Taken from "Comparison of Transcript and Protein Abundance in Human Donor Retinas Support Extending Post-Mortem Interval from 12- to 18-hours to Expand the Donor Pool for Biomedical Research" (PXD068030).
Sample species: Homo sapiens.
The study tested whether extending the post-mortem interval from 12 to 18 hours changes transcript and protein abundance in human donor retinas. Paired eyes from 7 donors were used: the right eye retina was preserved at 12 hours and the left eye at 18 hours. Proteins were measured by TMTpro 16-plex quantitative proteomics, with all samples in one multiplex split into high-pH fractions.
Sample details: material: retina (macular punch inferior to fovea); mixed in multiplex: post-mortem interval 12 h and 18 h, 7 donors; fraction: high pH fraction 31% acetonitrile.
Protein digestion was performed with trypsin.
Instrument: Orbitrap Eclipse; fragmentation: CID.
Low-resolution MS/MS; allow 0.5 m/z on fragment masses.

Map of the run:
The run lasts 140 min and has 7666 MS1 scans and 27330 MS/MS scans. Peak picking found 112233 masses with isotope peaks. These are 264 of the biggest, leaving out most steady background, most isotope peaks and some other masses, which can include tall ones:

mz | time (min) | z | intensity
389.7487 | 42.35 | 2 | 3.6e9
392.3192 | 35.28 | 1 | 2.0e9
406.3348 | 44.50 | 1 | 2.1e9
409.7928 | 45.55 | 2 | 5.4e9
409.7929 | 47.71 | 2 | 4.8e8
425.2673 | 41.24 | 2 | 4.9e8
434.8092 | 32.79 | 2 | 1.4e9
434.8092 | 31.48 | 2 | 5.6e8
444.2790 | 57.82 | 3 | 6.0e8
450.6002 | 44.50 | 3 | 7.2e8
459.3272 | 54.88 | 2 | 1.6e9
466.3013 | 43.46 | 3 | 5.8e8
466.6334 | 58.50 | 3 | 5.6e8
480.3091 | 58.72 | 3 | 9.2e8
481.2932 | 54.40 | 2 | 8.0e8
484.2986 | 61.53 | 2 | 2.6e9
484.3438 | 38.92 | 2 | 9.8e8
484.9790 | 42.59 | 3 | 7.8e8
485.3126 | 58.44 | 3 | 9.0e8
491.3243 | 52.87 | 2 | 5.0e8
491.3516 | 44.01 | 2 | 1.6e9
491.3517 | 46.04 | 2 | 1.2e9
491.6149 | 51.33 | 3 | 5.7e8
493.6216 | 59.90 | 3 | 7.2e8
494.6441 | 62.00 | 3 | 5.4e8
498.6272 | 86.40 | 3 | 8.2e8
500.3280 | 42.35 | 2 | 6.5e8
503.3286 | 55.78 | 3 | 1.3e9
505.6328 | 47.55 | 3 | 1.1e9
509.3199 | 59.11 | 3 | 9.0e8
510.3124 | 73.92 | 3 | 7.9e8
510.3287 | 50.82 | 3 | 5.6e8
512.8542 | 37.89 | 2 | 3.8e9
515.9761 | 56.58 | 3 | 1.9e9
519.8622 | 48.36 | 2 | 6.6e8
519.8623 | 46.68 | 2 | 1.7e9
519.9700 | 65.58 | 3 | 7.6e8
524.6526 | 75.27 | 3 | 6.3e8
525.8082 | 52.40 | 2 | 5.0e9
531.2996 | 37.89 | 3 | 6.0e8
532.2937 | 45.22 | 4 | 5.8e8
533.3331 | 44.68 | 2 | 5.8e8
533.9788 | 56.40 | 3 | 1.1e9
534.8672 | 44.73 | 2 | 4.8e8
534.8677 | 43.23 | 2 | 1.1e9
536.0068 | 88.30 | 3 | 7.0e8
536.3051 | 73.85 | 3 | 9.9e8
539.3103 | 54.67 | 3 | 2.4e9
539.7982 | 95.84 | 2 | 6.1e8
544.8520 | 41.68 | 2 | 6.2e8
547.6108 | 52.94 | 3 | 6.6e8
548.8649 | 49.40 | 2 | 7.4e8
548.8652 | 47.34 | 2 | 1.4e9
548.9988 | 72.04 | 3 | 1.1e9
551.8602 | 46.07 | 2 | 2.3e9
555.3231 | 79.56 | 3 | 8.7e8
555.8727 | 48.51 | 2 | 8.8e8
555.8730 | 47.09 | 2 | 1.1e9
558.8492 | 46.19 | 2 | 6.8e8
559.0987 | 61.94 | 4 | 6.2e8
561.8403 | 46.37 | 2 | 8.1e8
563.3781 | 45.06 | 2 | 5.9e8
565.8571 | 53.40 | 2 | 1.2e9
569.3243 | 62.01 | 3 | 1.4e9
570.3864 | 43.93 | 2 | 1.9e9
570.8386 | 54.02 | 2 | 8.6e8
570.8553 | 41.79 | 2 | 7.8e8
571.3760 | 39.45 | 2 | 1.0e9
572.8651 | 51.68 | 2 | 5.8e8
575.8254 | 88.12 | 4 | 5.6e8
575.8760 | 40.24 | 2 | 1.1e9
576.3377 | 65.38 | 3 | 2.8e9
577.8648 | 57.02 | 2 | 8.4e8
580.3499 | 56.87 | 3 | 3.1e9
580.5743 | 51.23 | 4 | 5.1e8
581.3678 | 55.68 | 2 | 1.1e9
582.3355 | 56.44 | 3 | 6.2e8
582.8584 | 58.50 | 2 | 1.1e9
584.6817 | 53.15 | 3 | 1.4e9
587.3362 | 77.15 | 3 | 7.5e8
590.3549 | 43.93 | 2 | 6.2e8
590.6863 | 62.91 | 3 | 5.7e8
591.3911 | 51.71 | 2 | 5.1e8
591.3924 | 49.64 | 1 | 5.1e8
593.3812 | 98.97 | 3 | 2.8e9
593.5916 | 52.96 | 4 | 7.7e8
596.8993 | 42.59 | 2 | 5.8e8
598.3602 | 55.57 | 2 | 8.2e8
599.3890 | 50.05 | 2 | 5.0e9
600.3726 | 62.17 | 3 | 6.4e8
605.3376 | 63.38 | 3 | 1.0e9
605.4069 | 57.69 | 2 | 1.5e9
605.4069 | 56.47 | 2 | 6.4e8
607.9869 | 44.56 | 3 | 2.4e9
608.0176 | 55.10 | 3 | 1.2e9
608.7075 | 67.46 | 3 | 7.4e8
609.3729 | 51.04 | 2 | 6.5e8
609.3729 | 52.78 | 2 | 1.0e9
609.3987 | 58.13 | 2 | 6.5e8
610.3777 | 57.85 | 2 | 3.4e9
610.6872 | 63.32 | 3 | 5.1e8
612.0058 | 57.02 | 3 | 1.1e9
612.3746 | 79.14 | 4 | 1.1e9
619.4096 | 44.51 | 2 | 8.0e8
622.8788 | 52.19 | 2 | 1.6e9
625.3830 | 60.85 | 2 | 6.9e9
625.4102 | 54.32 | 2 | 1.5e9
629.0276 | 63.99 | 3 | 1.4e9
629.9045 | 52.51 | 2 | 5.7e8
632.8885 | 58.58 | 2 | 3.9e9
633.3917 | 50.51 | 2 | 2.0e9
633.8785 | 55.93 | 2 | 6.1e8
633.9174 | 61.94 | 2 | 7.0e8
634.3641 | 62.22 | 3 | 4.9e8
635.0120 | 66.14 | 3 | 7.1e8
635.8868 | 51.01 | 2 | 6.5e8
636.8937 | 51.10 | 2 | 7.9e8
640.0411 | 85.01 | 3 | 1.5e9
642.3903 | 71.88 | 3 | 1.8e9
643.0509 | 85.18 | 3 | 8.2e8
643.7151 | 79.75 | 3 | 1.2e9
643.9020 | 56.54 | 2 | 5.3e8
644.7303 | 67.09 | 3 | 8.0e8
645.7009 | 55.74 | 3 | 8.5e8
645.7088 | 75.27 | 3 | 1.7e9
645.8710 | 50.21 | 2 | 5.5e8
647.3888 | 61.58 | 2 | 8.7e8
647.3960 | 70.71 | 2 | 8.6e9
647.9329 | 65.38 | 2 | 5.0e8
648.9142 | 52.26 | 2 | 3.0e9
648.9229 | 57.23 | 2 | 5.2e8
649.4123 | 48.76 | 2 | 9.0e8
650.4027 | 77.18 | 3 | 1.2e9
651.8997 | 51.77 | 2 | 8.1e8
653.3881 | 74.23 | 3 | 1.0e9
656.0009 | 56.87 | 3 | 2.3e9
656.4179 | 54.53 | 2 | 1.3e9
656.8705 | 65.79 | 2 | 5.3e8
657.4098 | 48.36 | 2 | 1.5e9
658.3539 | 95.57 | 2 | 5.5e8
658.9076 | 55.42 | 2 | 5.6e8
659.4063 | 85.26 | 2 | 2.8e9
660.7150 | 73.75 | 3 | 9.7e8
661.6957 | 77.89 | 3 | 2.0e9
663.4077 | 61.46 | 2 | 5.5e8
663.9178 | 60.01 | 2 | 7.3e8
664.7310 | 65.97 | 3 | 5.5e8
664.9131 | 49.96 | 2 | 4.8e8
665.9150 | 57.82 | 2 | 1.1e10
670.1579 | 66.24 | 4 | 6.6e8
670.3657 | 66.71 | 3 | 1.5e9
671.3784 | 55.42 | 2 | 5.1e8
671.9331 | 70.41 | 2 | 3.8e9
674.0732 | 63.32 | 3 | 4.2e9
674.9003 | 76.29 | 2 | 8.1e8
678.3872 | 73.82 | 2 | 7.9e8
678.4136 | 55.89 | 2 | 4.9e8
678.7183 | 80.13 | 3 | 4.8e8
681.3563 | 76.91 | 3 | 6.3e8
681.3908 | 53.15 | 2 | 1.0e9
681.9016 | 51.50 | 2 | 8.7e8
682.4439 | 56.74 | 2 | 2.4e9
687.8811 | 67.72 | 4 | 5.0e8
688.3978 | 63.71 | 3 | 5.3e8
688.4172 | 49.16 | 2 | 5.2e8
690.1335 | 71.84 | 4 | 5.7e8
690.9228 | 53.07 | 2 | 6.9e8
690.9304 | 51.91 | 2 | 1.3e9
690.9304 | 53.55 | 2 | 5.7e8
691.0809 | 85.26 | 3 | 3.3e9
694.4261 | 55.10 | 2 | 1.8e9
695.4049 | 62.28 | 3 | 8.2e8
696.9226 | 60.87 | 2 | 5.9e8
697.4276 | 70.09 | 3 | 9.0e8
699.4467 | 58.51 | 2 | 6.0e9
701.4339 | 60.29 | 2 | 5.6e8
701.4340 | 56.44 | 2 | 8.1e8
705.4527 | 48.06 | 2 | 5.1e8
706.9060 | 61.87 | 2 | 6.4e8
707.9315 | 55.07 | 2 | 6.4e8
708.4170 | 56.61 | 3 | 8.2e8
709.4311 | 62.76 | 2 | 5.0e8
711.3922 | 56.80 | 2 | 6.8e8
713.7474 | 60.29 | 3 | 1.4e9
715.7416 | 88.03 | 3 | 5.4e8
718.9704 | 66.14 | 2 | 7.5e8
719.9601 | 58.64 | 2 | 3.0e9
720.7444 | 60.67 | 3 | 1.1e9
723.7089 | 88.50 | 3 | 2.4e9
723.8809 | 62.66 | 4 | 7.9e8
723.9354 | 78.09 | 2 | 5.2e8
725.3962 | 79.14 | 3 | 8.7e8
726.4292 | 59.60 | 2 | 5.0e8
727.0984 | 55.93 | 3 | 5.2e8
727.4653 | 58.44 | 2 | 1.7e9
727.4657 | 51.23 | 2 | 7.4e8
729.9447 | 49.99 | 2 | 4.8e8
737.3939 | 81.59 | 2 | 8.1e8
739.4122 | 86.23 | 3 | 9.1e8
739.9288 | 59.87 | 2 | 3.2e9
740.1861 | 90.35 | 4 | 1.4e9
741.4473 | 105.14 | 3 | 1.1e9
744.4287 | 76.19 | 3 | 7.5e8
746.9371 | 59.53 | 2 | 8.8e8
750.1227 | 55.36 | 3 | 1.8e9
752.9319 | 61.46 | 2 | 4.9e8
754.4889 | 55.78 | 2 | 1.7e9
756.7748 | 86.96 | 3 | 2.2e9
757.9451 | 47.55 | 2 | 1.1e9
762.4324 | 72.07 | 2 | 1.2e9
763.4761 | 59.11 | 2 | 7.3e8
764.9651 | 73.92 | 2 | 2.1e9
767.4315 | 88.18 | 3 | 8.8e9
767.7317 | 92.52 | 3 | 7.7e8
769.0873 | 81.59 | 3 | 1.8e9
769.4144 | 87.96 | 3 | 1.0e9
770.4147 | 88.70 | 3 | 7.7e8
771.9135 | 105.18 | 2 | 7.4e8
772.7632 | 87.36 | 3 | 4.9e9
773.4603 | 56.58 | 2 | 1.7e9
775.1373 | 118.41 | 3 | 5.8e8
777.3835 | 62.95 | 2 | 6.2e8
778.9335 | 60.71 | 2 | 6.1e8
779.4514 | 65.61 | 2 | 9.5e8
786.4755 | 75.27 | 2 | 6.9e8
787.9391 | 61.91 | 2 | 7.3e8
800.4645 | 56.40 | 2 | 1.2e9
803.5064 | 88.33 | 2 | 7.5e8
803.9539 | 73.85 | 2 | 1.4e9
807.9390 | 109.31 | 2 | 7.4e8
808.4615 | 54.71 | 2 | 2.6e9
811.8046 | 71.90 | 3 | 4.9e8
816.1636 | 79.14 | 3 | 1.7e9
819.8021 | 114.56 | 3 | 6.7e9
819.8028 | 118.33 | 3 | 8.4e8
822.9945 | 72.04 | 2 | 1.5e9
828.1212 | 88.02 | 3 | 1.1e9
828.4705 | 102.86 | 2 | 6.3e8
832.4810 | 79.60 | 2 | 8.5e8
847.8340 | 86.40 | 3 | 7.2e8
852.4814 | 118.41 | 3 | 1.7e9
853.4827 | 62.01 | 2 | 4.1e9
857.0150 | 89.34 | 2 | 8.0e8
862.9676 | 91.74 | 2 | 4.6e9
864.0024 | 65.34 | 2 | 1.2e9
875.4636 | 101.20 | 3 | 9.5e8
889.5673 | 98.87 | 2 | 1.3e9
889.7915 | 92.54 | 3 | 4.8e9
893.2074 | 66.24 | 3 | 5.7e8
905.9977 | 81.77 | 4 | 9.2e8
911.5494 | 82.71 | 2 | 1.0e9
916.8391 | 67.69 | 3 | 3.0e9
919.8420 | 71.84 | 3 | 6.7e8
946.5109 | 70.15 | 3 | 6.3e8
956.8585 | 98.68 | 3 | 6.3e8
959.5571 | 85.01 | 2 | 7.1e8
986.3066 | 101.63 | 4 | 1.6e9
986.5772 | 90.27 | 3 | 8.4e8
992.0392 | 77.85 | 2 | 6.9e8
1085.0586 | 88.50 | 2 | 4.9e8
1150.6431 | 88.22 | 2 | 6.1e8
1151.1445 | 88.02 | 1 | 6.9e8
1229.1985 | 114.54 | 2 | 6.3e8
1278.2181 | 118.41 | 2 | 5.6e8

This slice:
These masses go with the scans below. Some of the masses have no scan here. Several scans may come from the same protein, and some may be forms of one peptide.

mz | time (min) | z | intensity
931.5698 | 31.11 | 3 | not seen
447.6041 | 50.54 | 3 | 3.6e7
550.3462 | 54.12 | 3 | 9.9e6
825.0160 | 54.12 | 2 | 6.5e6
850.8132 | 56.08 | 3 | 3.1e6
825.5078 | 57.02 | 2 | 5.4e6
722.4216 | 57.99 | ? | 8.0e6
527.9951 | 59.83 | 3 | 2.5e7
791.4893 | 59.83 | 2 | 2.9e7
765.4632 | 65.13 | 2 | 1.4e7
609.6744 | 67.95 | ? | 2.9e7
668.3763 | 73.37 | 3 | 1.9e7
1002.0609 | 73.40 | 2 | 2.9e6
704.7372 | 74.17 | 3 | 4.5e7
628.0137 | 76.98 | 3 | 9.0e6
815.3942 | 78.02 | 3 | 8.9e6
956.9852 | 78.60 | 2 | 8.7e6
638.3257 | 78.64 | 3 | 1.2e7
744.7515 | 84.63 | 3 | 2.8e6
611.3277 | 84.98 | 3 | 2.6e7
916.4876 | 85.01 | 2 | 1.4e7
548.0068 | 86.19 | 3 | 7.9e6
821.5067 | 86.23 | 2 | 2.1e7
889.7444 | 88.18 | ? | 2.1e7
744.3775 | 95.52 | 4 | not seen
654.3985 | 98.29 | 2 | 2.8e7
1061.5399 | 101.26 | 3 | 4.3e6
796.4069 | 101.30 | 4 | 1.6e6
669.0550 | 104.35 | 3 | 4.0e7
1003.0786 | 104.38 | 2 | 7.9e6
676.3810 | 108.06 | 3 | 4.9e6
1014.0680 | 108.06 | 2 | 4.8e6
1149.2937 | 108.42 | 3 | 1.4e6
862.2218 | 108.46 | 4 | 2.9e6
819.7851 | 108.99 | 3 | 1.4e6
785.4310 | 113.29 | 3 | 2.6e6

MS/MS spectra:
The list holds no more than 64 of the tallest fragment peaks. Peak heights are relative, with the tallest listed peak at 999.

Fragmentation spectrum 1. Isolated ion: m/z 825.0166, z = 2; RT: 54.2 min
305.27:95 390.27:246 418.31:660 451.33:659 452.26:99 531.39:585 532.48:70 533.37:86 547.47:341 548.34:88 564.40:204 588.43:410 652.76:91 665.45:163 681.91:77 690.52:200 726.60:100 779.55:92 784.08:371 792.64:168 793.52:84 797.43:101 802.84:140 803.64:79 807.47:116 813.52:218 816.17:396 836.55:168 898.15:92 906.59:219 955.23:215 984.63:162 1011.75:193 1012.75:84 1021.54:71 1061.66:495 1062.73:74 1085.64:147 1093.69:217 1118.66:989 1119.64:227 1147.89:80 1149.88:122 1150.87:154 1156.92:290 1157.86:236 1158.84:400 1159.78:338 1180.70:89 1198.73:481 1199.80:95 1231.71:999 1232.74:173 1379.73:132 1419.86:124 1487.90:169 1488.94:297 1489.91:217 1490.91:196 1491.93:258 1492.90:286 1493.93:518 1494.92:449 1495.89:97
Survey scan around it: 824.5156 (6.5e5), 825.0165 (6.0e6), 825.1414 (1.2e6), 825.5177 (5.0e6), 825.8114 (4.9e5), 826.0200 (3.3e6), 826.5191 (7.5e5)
Match: (tmtpro)-ILGPQGNTIK(tmtpro) - high, 99%
Matched peaks:
451.33,y1
564.40,y2
665.45,y3
779.55,y4
836.55,y5
1061.66,y7
1118.66,y8
1231.71,y9
418.31,b1
531.39,b2
588.43,b3
813.52,b5
984.63,b7
1085.64,b8
1198.73,b9
1180.70,b9-H2O
390.27,a1
816.17,precursor-H2O^2+
452.26,y1 isotope
532.48,b2 isotope
1062.73,y7 isotope
1119.64,y8 isotope
1199.80,b9 isotope
1232.74,y9 isotope

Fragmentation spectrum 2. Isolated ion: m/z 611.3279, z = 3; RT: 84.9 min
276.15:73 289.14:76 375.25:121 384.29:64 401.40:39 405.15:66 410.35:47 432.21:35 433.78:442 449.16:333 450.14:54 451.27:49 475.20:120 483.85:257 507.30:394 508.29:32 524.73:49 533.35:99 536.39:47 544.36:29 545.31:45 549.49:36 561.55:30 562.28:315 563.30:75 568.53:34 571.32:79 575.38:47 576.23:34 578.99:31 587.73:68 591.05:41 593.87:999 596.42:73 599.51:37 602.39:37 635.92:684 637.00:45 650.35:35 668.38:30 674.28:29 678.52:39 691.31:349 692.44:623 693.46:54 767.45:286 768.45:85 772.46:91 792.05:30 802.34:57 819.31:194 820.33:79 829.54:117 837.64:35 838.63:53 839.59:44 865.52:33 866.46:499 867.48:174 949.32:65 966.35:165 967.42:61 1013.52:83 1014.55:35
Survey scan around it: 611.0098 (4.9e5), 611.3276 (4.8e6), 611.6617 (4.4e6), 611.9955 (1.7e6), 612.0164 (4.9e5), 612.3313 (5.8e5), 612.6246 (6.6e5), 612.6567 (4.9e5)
Match: (tmtpro)-LYSVVFQEIC(cam)NR - high, 99%
Matched peaks:
289.14,y2
449.16,y3
562.28,y4
691.31,y5
819.31,y6
410.35,y6^2+
966.35,y7
483.85,y7^2+
533.35,y8^2+
668.38,b3
767.45,b4
866.46,b5
433.78,b5^2+
1013.52,b6
507.30,b6^2+
571.32,b7^2+
635.92,b8^2+
692.44,b9^2+
772.46,b10^2+
829.54,b11^2+
674.28,y5-NH3
650.35,b3-H2O
475.20,y7-NH3^2+ or y7-H2O^2+
450.14,y3 isotope
768.45,b4 isotope
820.33,y6 isotope
867.48,b5 isotope
967.42,y7 isotope
1014.55,b6 isotope

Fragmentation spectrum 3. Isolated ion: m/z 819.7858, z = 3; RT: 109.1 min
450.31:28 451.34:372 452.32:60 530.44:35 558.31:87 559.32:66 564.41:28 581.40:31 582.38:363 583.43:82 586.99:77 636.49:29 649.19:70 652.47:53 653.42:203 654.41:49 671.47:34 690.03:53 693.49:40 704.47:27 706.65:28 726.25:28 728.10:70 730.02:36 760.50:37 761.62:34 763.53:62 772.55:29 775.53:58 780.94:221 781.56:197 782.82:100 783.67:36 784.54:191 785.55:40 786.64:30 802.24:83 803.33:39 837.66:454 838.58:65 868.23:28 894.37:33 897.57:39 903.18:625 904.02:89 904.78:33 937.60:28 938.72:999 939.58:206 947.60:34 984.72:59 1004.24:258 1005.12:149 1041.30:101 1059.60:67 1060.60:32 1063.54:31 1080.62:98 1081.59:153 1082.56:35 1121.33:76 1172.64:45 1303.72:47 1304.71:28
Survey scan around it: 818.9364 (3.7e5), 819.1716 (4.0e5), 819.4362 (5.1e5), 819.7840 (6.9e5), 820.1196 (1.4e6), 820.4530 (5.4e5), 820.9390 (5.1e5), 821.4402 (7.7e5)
Match: (tmtpro)-LDLENAVLMQELMAMK(tmtpro) - high, 99%
Matched peaks:
451.34,y1
582.38,y2
653.42,y3
784.54,y4
897.57,y5
775.53,b4
1059.60,b7
1172.64,b8
586.99,b8^2+
1303.72,b9
652.47,b9^2+
780.94,b11^2+
837.66,b12^2+
903.18,b13^2+
938.72,b14^2+
1004.24,b15^2+
564.41,y2-H2O
452.32,y1 isotope
583.43,y2 isotope
654.41,y3 isotope
785.55,y4 isotope
1060.60,b7 isotope
1304.71,b9 isotope

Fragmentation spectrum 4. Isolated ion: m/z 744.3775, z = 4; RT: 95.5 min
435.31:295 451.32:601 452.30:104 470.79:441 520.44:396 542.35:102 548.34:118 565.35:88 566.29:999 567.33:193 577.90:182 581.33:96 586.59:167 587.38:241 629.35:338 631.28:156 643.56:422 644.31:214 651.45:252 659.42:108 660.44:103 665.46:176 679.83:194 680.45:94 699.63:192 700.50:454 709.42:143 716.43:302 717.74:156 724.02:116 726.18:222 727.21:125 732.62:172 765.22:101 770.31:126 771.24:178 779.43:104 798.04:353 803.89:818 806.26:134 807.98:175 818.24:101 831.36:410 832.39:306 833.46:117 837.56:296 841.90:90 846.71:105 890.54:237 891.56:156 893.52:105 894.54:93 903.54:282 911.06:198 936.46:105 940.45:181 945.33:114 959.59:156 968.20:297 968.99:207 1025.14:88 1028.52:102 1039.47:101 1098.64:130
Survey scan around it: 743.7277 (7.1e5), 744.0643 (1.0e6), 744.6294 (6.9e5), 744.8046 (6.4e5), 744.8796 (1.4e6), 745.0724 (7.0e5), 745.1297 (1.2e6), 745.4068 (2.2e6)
Match: (tmtpro)-YLC(cam)AGAVDFYNNLENFNVDK(tmtpro) - high, 99%
Matched peaks:
451.32,y1
566.29,y2
665.46,y3
779.43,y4
837.56,y11^2+
911.06,y12^2+
581.33,b2
940.45,b6
1039.47,b7
903.54,b13^2+
968.20,b14^2+
1025.14,b15^2+
1098.64,b16^2+
548.34,y2-H2O
452.30,y1 isotope
567.33,y2 isotope

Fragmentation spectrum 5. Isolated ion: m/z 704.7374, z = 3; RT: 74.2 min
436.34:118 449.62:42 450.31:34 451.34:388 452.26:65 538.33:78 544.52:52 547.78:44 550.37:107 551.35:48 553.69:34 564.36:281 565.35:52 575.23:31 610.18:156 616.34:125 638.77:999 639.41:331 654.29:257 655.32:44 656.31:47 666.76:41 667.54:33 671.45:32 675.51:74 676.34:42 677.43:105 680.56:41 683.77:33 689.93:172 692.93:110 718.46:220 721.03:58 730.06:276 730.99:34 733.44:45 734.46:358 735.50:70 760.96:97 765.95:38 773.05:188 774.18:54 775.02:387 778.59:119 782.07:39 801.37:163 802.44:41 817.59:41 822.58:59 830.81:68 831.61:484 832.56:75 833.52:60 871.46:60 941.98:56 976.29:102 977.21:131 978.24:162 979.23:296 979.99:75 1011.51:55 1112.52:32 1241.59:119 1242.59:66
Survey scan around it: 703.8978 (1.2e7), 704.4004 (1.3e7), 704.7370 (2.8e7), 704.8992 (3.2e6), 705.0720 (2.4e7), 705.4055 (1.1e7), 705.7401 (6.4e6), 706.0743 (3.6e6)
Match: (tmtpro)-FSDFPLTEHGLIK(tmtpro) - high, 99%
Matched peaks:
451.34,y1
564.36,y2
677.43,y3
734.46,y4
871.46,y5
436.34,y5^2+
656.31,y9^2+
730.06,y10^2+
654.29,b3
801.37,b4
1011.51,b6
1112.52,b7
1241.59,b8
689.93,b9^2+
718.46,b10^2+
775.02,b11^2+
831.61,b12^2+
778.59,y11-H2O^2+
547.78,b7-H2O^2+
565.35,y2 isotope
655.32,b3 isotope
735.50,y4 isotope
802.44,b4 isotope
1242.59,b8 isotope

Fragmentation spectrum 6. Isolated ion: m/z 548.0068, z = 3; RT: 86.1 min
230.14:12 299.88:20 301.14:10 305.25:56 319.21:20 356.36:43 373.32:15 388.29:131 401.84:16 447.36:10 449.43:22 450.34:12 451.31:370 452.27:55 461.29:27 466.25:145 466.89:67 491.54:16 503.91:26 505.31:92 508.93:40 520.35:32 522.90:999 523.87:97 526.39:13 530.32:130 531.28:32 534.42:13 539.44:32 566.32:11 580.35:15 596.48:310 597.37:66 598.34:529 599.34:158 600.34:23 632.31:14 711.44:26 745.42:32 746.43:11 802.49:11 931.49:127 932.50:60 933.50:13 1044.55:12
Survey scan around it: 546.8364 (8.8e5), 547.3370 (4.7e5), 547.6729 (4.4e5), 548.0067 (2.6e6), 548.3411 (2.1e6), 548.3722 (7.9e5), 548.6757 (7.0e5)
Match: (tmtpro)-VEVLGEIFK(tmtpro) - high, 99%
Matched peaks:
451.31,y1
598.34,y2
299.88,y2^2+
711.44,y3
356.36,y3^2+
449.43,y5^2+
632.31,b3
745.42,b4
802.49,b5
931.49,b6
466.25,b6^2+
1044.55,b7
522.90,b7^2+
596.48,b8^2+
505.31,a2
452.27,y1 isotope
599.34,y2 isotope
746.43,b4 isotope
932.50,b6 isotope

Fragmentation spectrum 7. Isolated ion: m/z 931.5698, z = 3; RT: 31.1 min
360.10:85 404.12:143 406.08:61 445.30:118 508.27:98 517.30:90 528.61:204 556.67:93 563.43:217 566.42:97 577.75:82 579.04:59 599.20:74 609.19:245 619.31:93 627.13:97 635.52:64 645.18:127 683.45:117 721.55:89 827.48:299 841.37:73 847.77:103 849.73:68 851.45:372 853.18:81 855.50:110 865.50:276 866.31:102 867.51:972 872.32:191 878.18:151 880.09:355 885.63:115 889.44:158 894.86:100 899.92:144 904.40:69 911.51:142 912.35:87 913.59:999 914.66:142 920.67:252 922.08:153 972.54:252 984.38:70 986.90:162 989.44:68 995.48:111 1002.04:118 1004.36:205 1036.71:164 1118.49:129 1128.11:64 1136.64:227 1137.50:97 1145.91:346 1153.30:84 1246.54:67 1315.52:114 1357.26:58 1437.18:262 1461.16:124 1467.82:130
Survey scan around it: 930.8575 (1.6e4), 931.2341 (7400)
Match: unassigned

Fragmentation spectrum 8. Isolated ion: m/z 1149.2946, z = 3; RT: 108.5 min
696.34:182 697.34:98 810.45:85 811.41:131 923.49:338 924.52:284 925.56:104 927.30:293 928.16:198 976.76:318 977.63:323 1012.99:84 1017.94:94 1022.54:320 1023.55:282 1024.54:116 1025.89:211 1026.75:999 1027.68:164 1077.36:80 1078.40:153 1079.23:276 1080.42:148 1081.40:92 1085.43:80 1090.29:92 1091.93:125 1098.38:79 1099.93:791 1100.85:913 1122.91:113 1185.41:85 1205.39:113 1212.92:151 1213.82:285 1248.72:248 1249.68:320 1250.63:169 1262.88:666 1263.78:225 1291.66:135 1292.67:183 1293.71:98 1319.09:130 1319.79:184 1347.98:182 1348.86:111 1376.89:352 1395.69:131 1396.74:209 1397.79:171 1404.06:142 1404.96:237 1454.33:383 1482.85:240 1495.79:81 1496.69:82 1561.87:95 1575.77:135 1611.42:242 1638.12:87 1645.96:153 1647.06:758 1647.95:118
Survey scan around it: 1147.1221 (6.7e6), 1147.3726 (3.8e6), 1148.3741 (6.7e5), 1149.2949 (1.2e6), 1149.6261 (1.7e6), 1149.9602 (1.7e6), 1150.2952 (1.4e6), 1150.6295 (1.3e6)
Match: (tmtpro)-FEDNLVGPDK(tmtpro)EVVFPLDIGIVGWAAH - high, 99%
Matched peaks:
810.45,y8
1248.72,y12
1395.69,y13
1078.40,y17^2+
1212.92,y20^2+
696.34,b3
1022.54,b6
1291.66,b9
976.76,b12^2+
1099.93,b14^2+
1404.06,b20^2+
1645.96,b25^2+
923.49,y9 or b5
1319.09,y22^2+ or b18^2+
697.34,b3 isotope

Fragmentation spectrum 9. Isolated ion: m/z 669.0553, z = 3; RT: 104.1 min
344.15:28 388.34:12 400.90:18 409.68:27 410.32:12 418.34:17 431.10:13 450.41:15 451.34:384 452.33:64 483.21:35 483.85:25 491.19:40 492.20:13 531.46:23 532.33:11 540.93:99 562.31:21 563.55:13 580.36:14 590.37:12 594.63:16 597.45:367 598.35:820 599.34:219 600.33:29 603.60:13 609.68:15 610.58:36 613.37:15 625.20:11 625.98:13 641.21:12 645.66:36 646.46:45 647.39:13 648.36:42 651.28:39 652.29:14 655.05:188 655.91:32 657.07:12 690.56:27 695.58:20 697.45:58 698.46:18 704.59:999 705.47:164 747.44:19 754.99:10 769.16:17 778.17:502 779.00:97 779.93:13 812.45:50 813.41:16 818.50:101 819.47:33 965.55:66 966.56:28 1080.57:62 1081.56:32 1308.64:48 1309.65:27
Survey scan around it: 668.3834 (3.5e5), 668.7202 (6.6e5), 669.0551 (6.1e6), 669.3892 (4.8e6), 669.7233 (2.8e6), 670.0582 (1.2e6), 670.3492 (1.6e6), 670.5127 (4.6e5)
Match: (tmtpro)-LLDTAFDLDVFK(tmtpro) - high, 99%
Matched peaks:
451.34,y1
598.35,y2
697.45,y3
812.45,y4
531.46,b2
646.46,b3
818.50,b5
965.55,b6
483.21,b6^2+
1080.57,b7
540.93,b7^2+
597.45,b8^2+
1308.64,b9
655.05,b9^2+
704.59,b10^2+
778.17,b11^2+
452.33,y1 isotope
532.33,b2 isotope
599.34,y2 isotope
647.39,b3 isotope
698.46,y3 isotope
813.41,y4 isotope
819.47,b5 isotope
966.56,b6 isotope
1081.56,b7 isotope
1309.65,b9 isotope

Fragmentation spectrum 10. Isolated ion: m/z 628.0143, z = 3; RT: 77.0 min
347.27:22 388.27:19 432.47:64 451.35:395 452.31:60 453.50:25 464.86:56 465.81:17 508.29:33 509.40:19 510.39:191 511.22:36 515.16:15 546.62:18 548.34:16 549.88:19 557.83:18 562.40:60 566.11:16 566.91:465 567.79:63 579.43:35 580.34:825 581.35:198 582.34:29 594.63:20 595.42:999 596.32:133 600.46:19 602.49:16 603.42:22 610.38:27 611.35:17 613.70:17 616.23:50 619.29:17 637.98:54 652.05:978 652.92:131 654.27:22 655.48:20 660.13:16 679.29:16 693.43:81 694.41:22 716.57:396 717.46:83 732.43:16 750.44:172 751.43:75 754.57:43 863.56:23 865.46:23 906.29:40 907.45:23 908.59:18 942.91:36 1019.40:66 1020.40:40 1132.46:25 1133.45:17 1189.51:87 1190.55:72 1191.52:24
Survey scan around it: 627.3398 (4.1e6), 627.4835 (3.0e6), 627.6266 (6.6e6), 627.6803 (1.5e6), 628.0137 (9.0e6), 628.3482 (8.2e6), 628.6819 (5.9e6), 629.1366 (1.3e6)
Match: (tmtpro)-DYYC(cam)ILGIEK(tmtpro) - high, 99%
Matched peaks:
451.35,y1
580.34,y2
693.43,y3
347.27,y3^2+
750.44,y4
863.56,y5
432.47,y5^2+
906.29,b4
1019.40,b5
510.39,b5^2+
1132.46,b6
566.91,b6^2+
1189.51,b7
595.42,b7^2+
652.05,b8^2+
716.57,b9^2+
562.40,y2-H2O
452.31,y1 isotope
581.35,y2 isotope
694.41,y3 isotope
751.43,y4 isotope
907.45,b4 isotope
1020.40,b5 isotope
1133.45,b6 isotope
1190.55,b7 isotope

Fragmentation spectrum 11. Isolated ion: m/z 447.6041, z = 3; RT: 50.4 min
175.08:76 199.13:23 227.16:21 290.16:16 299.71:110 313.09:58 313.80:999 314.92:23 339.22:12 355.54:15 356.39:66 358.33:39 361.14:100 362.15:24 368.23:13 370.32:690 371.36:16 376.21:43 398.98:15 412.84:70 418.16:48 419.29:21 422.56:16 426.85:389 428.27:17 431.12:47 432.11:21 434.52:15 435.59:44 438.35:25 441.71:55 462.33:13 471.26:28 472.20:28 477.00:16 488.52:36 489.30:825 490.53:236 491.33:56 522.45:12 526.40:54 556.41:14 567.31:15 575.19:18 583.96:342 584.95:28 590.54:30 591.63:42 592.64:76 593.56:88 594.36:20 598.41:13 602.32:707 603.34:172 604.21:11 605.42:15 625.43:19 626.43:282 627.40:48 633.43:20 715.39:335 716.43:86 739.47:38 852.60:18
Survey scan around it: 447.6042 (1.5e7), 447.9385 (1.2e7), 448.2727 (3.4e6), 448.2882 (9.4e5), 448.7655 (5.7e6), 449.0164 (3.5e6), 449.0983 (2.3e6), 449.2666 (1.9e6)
Match: (tmtpro)-LAHLLQADR - high, 99%
Matched peaks:
175.08,y1
361.14,y3
602.32,y5
715.39,y6
358.33,y6^2+
626.43,b3
313.80,b3^2+
739.47,b4
370.32,b4^2+
526.40,b7^2+
583.96,b8^2+
426.85,y7^2+ or b5^2+
489.30,b2 or y4
362.15,y3 isotope
603.34,y5 isotope
627.40,b3 isotope
716.43,y6 isotope

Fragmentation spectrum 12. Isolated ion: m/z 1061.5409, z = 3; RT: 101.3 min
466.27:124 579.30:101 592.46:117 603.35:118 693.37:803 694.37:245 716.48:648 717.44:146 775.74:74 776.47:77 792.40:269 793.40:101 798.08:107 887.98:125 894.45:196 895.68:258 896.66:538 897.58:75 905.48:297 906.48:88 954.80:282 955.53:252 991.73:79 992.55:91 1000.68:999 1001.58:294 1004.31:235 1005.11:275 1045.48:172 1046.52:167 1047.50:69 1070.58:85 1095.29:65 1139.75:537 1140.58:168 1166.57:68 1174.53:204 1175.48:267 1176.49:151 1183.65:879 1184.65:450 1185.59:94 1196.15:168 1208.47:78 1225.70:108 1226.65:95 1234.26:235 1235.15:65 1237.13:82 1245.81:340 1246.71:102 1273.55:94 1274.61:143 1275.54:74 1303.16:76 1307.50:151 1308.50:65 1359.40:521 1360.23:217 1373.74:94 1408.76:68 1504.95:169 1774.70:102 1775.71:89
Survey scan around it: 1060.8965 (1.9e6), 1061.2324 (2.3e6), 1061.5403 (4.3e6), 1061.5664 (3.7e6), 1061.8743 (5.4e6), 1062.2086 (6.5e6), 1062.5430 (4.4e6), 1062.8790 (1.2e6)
Match: (tmtpro)-ALNIPEQLPQWDM(ox)C(cam)NFLVNLQYR - high, 99%
Matched peaks:
466.27,y3
579.30,y4
693.37,y5
792.40,y6
905.48,y7
1166.57,y9
1774.70,y13
887.98,y13^2+
1000.68,y15^2+
1234.26,y19^2+
603.35,b3
716.48,b4
1070.58,b7
1183.65,b8
592.46,b8^2+
1408.76,b10
798.08,b11^2+
1139.75,b16^2+
1196.15,b17^2+
1245.81,b18^2+
1359.40,b20^2+
1504.95,b22^2+
694.37,y5 isotope
717.44,b4 isotope
793.40,y6 isotope
906.48,y7 isotope
1184.65,b8 isotope
1775.71,y13 isotope

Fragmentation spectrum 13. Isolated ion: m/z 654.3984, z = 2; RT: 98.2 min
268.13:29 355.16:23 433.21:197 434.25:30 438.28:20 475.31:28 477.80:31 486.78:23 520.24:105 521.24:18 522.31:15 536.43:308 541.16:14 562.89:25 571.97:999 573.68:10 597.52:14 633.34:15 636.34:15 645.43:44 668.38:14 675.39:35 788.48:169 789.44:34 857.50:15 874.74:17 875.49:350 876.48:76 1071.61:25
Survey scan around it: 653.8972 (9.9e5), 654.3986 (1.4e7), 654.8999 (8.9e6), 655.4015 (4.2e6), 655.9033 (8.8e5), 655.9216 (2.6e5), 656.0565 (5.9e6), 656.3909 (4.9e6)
Match: (tmtpro)-AGSIHSK(tmtpro) - fairly high, 90%
Matched peaks:
675.39,y3
788.48,y4
875.49,y5
433.21,b2
520.24,b3
633.34,b4
645.43,precursor-H2O^2+
789.44,y4 isotope
876.48,y5 isotope

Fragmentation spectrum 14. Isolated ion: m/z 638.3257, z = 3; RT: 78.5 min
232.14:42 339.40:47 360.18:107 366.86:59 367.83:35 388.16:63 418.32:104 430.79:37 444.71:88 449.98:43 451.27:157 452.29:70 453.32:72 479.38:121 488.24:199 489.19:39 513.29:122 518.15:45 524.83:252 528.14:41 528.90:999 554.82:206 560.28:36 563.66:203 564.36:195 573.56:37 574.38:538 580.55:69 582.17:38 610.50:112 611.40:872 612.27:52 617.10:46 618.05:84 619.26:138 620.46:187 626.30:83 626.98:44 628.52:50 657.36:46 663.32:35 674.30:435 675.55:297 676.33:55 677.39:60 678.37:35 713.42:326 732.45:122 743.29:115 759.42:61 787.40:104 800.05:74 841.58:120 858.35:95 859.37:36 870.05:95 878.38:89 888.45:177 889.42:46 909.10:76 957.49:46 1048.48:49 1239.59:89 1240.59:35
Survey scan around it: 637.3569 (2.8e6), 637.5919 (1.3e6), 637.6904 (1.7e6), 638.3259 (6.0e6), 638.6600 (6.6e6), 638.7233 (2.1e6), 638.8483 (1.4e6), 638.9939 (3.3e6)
Match: (tmtpro)-GDWSQFTLWQQGR - high, 99%
Matched peaks:
232.14,y2
360.18,y3
488.24,y4
674.30,y5
787.40,y6
888.45,y7
444.71,y7^2+
626.30,y10^2+
663.32,b3
878.38,b5
513.29,b6^2+
563.66,b7^2+
1239.59,b8
620.46,b8^2+
713.42,b9^2+
841.58,b11^2+
870.05,b12^2+
657.36,y5-NH3
554.82,b7-H2O^2+
611.40,b8-H2O^2+
489.19,y4 isotope
889.42,y7 isotope
1240.59,b8 isotope

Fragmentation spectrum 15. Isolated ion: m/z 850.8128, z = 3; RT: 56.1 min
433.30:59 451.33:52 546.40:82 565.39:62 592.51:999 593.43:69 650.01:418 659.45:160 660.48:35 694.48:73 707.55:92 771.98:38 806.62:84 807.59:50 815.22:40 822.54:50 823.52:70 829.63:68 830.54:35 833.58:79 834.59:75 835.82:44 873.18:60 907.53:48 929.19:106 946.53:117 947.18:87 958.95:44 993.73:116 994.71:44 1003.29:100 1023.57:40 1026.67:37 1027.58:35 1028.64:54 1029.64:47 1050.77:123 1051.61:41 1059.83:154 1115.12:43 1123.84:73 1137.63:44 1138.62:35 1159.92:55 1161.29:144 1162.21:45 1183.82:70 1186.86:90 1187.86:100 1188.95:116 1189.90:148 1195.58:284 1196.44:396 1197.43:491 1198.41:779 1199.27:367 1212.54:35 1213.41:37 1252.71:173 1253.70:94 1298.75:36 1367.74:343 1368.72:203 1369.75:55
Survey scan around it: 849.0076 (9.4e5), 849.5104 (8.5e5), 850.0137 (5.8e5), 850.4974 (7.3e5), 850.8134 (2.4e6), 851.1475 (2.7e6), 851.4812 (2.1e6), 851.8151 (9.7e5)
Match: (tmtpro)-QLIFTTEDN(deam)GK(tmtpro)ENK(tmtpro) - high, 99%
Matched peaks:
451.33,y1
565.39,y2
694.48,y3
1183.82,y5
592.51,y5^2+
1298.75,y6
650.01,y6^2+
707.55,y7^2+
771.98,y8^2+
822.54,y9^2+
873.18,y10^2+
946.53,y11^2+
1003.29,y12^2+
1059.83,y13^2+
546.40,b2
659.45,b3
806.62,b4
907.53,b5
1137.63,b7
1252.71,b8
1367.74,b9
929.19,b11^2+
993.73,b12^2+
1050.77,b13^2+ or y13-H2O^2+
660.48,b3 isotope
807.59,b4 isotope
1138.62,b7 isotope
1253.70,b8 isotope
1368.72,b9 isotope

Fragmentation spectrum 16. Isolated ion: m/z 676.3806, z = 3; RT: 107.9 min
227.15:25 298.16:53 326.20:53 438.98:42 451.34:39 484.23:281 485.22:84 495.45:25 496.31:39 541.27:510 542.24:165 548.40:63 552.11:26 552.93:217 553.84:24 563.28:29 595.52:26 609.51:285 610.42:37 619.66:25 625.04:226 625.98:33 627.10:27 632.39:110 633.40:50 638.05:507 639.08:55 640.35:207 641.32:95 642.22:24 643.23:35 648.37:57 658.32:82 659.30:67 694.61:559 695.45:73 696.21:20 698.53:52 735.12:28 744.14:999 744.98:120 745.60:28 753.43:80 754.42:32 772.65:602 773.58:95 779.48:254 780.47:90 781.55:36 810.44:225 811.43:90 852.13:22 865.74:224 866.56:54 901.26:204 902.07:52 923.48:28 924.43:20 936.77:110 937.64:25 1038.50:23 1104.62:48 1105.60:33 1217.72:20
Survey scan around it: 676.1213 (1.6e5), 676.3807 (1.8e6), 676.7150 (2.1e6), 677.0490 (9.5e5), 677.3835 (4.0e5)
Against scan 8, this peptide measures about 1418.74 Da lighter. Shared peaks include scan 8's y8. Moved by the same mass, divided by the ion's charge: scan 8's b20^2+ to 694.61 (b10^2+ here), b25^2+ to 936.77 (b15^2+ here).
Match: (tmtpro)-EVVFPLDIGIVGWAAH - high, 99%
Matched peaks:
227.15,y2
298.16,y3
484.23,y4
541.27,y5
640.35,y6
753.43,y7
810.44,y8
923.48,y9
1038.50,y10
625.04,y12^2+
698.53,y13^2+
632.39,b3
779.48,b4
1104.62,b7
552.93,b7^2+
1217.72,b8
609.51,b8^2+
638.05,b9^2+
694.61,b10^2+
744.14,b11^2+
772.65,b12^2+
865.74,b13^2+
901.26,b14^2+
936.77,b15^2+
485.22,y4 isotope
542.24,y5 isotope
633.40,b3 isotope
641.32,y6 isotope
754.42,y7 isotope
780.47,b4 isotope
811.43,y8 isotope
924.43,y9 isotope
1105.60,b7 isotope

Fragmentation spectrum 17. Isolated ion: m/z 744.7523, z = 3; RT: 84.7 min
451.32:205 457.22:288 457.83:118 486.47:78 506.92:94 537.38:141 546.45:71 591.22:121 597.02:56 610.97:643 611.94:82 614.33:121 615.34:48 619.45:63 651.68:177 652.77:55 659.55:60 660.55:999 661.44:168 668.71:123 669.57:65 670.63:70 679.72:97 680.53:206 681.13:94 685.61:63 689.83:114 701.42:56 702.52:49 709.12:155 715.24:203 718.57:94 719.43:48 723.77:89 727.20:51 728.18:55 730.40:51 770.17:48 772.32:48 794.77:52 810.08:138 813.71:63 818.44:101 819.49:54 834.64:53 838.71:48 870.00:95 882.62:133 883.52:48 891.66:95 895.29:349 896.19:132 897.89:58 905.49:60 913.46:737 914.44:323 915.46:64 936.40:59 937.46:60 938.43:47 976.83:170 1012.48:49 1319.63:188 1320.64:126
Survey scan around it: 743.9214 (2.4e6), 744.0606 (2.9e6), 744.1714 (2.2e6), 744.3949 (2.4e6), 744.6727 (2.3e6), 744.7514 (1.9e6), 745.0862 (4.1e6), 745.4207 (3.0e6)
Match: (tmtpro)-TSVLLSWEVPDSYK(tmtpro) - high, 99%
Matched peaks:
451.32,y1
614.33,y2
701.42,y3
913.46,y5
457.22,y5^2+
1012.48,y6
506.92,y6^2+
818.44,b5
905.49,b6
546.45,b7^2+
610.97,b8^2+
1319.63,b9
660.55,b9^2+
709.12,b10^2+
810.08,b12^2+
891.66,b13^2+
537.38,b7-H2O^2+
882.62,b13-H2O^2+
615.34,y2 isotope
819.49,b5 isotope
914.44,y5 isotope
1320.64,b9 isotope

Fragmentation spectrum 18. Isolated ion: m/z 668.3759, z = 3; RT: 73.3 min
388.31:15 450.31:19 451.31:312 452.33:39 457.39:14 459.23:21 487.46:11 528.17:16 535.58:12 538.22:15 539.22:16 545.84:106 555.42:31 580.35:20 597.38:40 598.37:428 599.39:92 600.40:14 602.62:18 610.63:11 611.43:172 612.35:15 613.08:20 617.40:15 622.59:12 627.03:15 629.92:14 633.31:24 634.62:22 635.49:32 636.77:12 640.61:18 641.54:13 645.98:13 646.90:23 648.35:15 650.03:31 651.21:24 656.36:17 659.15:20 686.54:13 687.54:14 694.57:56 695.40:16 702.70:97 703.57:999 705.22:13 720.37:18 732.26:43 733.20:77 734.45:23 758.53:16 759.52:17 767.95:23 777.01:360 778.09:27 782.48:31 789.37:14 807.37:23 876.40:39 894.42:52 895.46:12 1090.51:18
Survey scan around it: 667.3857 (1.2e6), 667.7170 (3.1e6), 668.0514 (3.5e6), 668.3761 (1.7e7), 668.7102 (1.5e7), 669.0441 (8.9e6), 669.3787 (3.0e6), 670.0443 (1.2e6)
Match: (tmtpro)-DVNSSSPVMLAFK(tmtpro) - high, 99%
Matched peaks:
451.31,y1
598.37,y2
782.48,y4
555.42,y7^2+
633.31,b3
807.37,b5
894.42,b6
545.84,b8^2+
611.43,b9^2+
703.57,b11^2+
777.01,b12^2+
580.35,y2-H2O
876.40,b6-H2O
767.95,b12-H2O^2+
452.33,y1 isotope
599.39,y2 isotope
895.46,b6 isotope

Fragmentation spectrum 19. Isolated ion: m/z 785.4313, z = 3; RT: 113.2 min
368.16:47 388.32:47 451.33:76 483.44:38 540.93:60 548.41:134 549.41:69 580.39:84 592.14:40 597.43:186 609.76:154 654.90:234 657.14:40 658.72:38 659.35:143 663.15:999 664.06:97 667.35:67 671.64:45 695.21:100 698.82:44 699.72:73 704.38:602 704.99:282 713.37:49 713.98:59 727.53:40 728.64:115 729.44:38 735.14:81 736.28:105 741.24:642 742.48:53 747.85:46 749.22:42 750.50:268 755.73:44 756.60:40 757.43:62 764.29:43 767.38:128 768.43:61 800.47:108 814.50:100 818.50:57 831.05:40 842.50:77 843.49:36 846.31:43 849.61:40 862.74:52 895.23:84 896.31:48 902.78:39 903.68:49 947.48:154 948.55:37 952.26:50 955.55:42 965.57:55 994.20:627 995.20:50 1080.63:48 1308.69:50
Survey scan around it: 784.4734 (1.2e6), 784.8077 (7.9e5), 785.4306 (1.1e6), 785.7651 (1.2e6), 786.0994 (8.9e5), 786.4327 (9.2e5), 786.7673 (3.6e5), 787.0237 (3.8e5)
Compared with scan 9, the neutral mass is about 349.13 Da heavier. Shared peaks include that scan's b5, b6, b7, b7^2+, b8^2+, b9, b9^2+ and b10^2+. Shifted by that mass: that scan's y1 to 800.47 (y4 here), y2 to 947.48 (y5 here).
Match: (tmtpro)-LLDTAFDLDVFK(tmtpro)N(deam)FS - fairly high, 85%
Matched peaks:
368.16,y3
800.47,y4
947.48,y5
818.50,b5
965.57,b6
1080.63,b7
540.93,b7^2+
597.43,b8^2+
1308.69,b9
654.90,b9^2+
704.38,b10^2+
994.20,b12^2+
695.21,y9^2+ or b10-H2O^2+
948.55,y5 isotope

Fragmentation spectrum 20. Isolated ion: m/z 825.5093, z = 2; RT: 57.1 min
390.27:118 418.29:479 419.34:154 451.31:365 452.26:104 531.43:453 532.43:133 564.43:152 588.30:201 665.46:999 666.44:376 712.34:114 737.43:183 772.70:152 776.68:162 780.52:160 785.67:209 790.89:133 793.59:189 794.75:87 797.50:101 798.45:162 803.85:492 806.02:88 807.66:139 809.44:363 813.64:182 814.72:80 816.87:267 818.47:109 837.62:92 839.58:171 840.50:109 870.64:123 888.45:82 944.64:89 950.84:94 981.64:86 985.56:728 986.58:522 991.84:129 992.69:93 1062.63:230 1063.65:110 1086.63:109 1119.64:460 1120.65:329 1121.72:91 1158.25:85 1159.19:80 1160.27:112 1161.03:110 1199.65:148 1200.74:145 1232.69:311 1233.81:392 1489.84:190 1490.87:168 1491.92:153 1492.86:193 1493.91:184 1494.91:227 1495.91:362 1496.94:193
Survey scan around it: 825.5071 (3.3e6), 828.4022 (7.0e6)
Relative to scan 1, the neutral mass is about 0.99 Da heavier. Recurring here: scan 1's b1, b2, b3, b5, y1, y2 and y3.
Match: (tmtpro)-ILGPQGN(deam)TIK(tmtpro) - high, 99%
Matched peaks:
451.31,y1
564.43,y2
665.46,y3
780.52,y4
837.62,y5
1062.63,y7
1119.64,y8
1232.69,y9
418.29,b1
531.43,b2
588.30,b3
813.64,b5
870.64,b6
985.56,b7
1086.63,b8
1199.65,b9
390.27,a1
419.34,b1 isotope
452.26,y1 isotope
532.43,b2 isotope
666.44,y3 isotope
814.72,b5 isotope
986.58,b7 isotope
1063.65,y7 isotope
1120.65,y8 isotope

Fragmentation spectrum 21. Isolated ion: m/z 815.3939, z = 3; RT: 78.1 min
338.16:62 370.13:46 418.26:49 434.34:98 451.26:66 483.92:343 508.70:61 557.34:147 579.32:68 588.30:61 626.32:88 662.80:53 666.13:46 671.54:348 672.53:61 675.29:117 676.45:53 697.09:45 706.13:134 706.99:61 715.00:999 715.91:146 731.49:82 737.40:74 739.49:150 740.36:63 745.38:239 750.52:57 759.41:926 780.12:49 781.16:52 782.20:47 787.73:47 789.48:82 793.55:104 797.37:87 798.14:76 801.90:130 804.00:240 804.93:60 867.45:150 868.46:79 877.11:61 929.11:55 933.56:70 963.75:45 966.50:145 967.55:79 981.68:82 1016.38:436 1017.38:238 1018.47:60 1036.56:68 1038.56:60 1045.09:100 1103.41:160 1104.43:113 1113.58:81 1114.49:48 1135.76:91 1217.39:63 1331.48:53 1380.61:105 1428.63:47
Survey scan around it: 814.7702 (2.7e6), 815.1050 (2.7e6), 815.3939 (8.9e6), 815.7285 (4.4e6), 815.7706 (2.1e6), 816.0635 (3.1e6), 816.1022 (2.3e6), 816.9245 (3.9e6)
Match: (tmtpro)-SSFLQVFNNSPDESSYYR - high, 99%
Matched peaks:
338.16,y2
588.30,y4
675.29,y5
1016.38,y8
508.70,y8^2+
1103.41,y9
1217.39,y10
1331.48,y11
789.48,y13^2+
626.32,b3
739.49,b4
867.45,b5
434.34,b5^2+
966.50,b6
483.92,b6^2+
1113.58,b7
557.34,b7^2+
671.54,b9^2+
1428.63,b10
715.00,b10^2+
929.11,b14^2+
1135.76,b17^2+
706.13,b10-H2O^2+
1045.09,b16-H2O^2+
451.26,a2
676.45,y5 isotope
740.36,b4 isotope
868.46,b5 isotope
967.55,b6 isotope
1017.38,y8 isotope
1104.43,y9 isotope
1114.49,b7 isotope

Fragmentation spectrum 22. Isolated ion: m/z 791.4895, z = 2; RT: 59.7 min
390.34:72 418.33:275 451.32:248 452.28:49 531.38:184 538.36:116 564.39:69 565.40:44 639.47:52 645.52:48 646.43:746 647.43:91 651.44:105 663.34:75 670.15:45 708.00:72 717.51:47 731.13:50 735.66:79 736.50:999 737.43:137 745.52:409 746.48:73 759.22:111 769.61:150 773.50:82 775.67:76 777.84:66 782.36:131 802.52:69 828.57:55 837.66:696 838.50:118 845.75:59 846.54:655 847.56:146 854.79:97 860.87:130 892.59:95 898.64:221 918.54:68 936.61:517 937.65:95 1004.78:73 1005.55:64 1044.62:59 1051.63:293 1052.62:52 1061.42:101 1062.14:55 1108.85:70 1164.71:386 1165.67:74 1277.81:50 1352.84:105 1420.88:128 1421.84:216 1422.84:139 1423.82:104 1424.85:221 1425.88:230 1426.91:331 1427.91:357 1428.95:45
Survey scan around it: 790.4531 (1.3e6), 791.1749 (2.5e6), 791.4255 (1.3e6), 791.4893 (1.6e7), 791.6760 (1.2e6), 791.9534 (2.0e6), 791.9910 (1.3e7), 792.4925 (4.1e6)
Match: (tmtpro)-LLDVTPTSK(tmtpro) - high, 99%
Matched peaks:
451.32,y1
538.36,y2
639.47,y3
736.50,y4
837.66,y5
936.61,y6
1051.63,y7
1164.71,y8
418.33,b1
531.38,b2
646.43,b3
745.52,b4
846.54,b5
1044.62,b7
918.54,y6-H2O
828.57,b5-H2O
390.34,a1
717.51,a4
782.36,precursor-H2O^2+
452.28,y1 isotope
647.43,b3 isotope
737.43,y4 isotope
746.48,b4 isotope
838.50,y5 isotope
847.56,b5 isotope
937.65,y6 isotope
1052.62,y7 isotope
1165.67,y8 isotope

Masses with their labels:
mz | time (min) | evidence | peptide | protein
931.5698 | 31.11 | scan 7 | no label | -
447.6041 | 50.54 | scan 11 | (tmtpro)-LAHLLQADR | PDE6C
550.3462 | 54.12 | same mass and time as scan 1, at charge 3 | (tmtpro)-ILGPQGNTIK(tmtpro) | KHDRBS1
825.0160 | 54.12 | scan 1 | (tmtpro)-ILGPQGNTIK(tmtpro) | KHDRBS1
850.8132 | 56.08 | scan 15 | (tmtpro)-QLIFTTEDN(deam)GK(tmtpro)ENK(tmtpro) | TSNAX
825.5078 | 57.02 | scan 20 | (tmtpro)-ILGPQGN(deam)TIK(tmtpro) | KHDRBS1
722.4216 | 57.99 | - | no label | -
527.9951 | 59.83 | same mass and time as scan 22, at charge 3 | (tmtpro)-LLDVTPTSK(tmtpro) | PDE6C
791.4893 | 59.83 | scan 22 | (tmtpro)-LLDVTPTSK(tmtpro) | PDE6C
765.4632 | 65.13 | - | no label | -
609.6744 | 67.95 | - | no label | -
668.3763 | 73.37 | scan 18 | (tmtpro)-DVNSSSPVMLAFK(tmtpro) | TSNAX
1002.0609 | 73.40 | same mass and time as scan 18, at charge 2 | (tmtpro)-DVNSSSPVMLAFK(tmtpro) | TSNAX
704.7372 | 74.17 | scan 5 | (tmtpro)-FSDFPLTEHGLIK(tmtpro) | PDE6C
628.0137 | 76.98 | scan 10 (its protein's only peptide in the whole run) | (tmtpro)-DYYC(cam)ILGIEK(tmtpro) | DNAJB4 (rests on one peptide)
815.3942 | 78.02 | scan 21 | (tmtpro)-SSFLQVFNNSPDESSYYR | SEC23A
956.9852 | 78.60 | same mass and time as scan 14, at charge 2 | (tmtpro)-GDWSQFTLWQQGR | ASPH
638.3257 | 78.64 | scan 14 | (tmtpro)-GDWSQFTLWQQGR | ASPH
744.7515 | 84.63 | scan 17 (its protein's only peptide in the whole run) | (tmtpro)-TSVLLSWEVPDSYK(tmtpro) | PTPRF (rests on one peptide)
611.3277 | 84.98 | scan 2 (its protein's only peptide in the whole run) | (tmtpro)-LYSVVFQEIC(cam)NR | PUDP (rests on one peptide)
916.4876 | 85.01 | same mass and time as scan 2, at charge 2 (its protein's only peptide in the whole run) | (tmtpro)-LYSVVFQEIC(cam)NR | PUDP (rests on one peptide)
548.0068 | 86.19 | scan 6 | (tmtpro)-VEVLGEIFK(tmtpro) | PDE6C
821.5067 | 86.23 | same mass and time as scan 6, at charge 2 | (tmtpro)-VEVLGEIFK(tmtpro) | PDE6C
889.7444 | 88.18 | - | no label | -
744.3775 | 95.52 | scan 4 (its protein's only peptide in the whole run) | (tmtpro)-YLC(cam)AGAVDFYNNLENFNVDK(tmtpro) | GYS1 (rests on one peptide)
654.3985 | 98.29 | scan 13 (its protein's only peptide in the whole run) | (tmtpro)-AGSIHSK(tmtpro) | FZD3 (rests on one peptide)
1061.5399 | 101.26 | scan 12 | (tmtpro)-ALNIPEQLPQWDM(ox)C(cam)NFLVNLQYR | CTSA
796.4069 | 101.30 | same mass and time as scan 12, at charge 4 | (tmtpro)-ALNIPEQLPQWDM(ox)C(cam)NFLVNLQYR | CTSA
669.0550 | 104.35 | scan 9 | (tmtpro)-LLDTAFDLDVFK(tmtpro) | OGDH
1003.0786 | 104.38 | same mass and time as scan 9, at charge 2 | (tmtpro)-LLDTAFDLDVFK(tmtpro) | OGDH
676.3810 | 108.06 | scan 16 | (tmtpro)-EVVFPLDIGIVGWAAH | PDE6C
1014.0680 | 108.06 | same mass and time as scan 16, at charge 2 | (tmtpro)-EVVFPLDIGIVGWAAH | PDE6C
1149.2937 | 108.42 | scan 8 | (tmtpro)-FEDNLVGPDK(tmtpro)EVVFPLDIGIVGWAAH | PDE6C
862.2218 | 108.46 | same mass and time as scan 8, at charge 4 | (tmtpro)-FEDNLVGPDK(tmtpro)EVVFPLDIGIVGWAAH | PDE6C
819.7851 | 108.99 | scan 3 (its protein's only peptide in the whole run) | (tmtpro)-LDLENAVLMQELMAMK(tmtpro) | MCC (rests on one peptide)
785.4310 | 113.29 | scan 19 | (tmtpro)-LLDTAFDLDVFK(tmtpro)N(deam)FS | OGDH

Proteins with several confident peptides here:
- Scans 5, 6, 8, 11, 16 and 22: 6 peptides of Cone cGMP-specific 3',5'-cyclic phosphodiesterase subunit alpha' (PDE6C, P51160). These scans cover residues 30-38, 87-95, 114-148 and 511-523 of its 858 residues.
- Scans 9 and 19: 2 peptides of 2-oxoglutarate dehydrogenase complex component E1 (OGDH, Q02218). These scans cover residues 1009-1023 of its 1023 residues.
- Scans 15 and 18: 2 peptides of Translin-associated protein X (TSNAX, Q99598). These scans cover residues 28-40 and 151-164 of its 290 residues.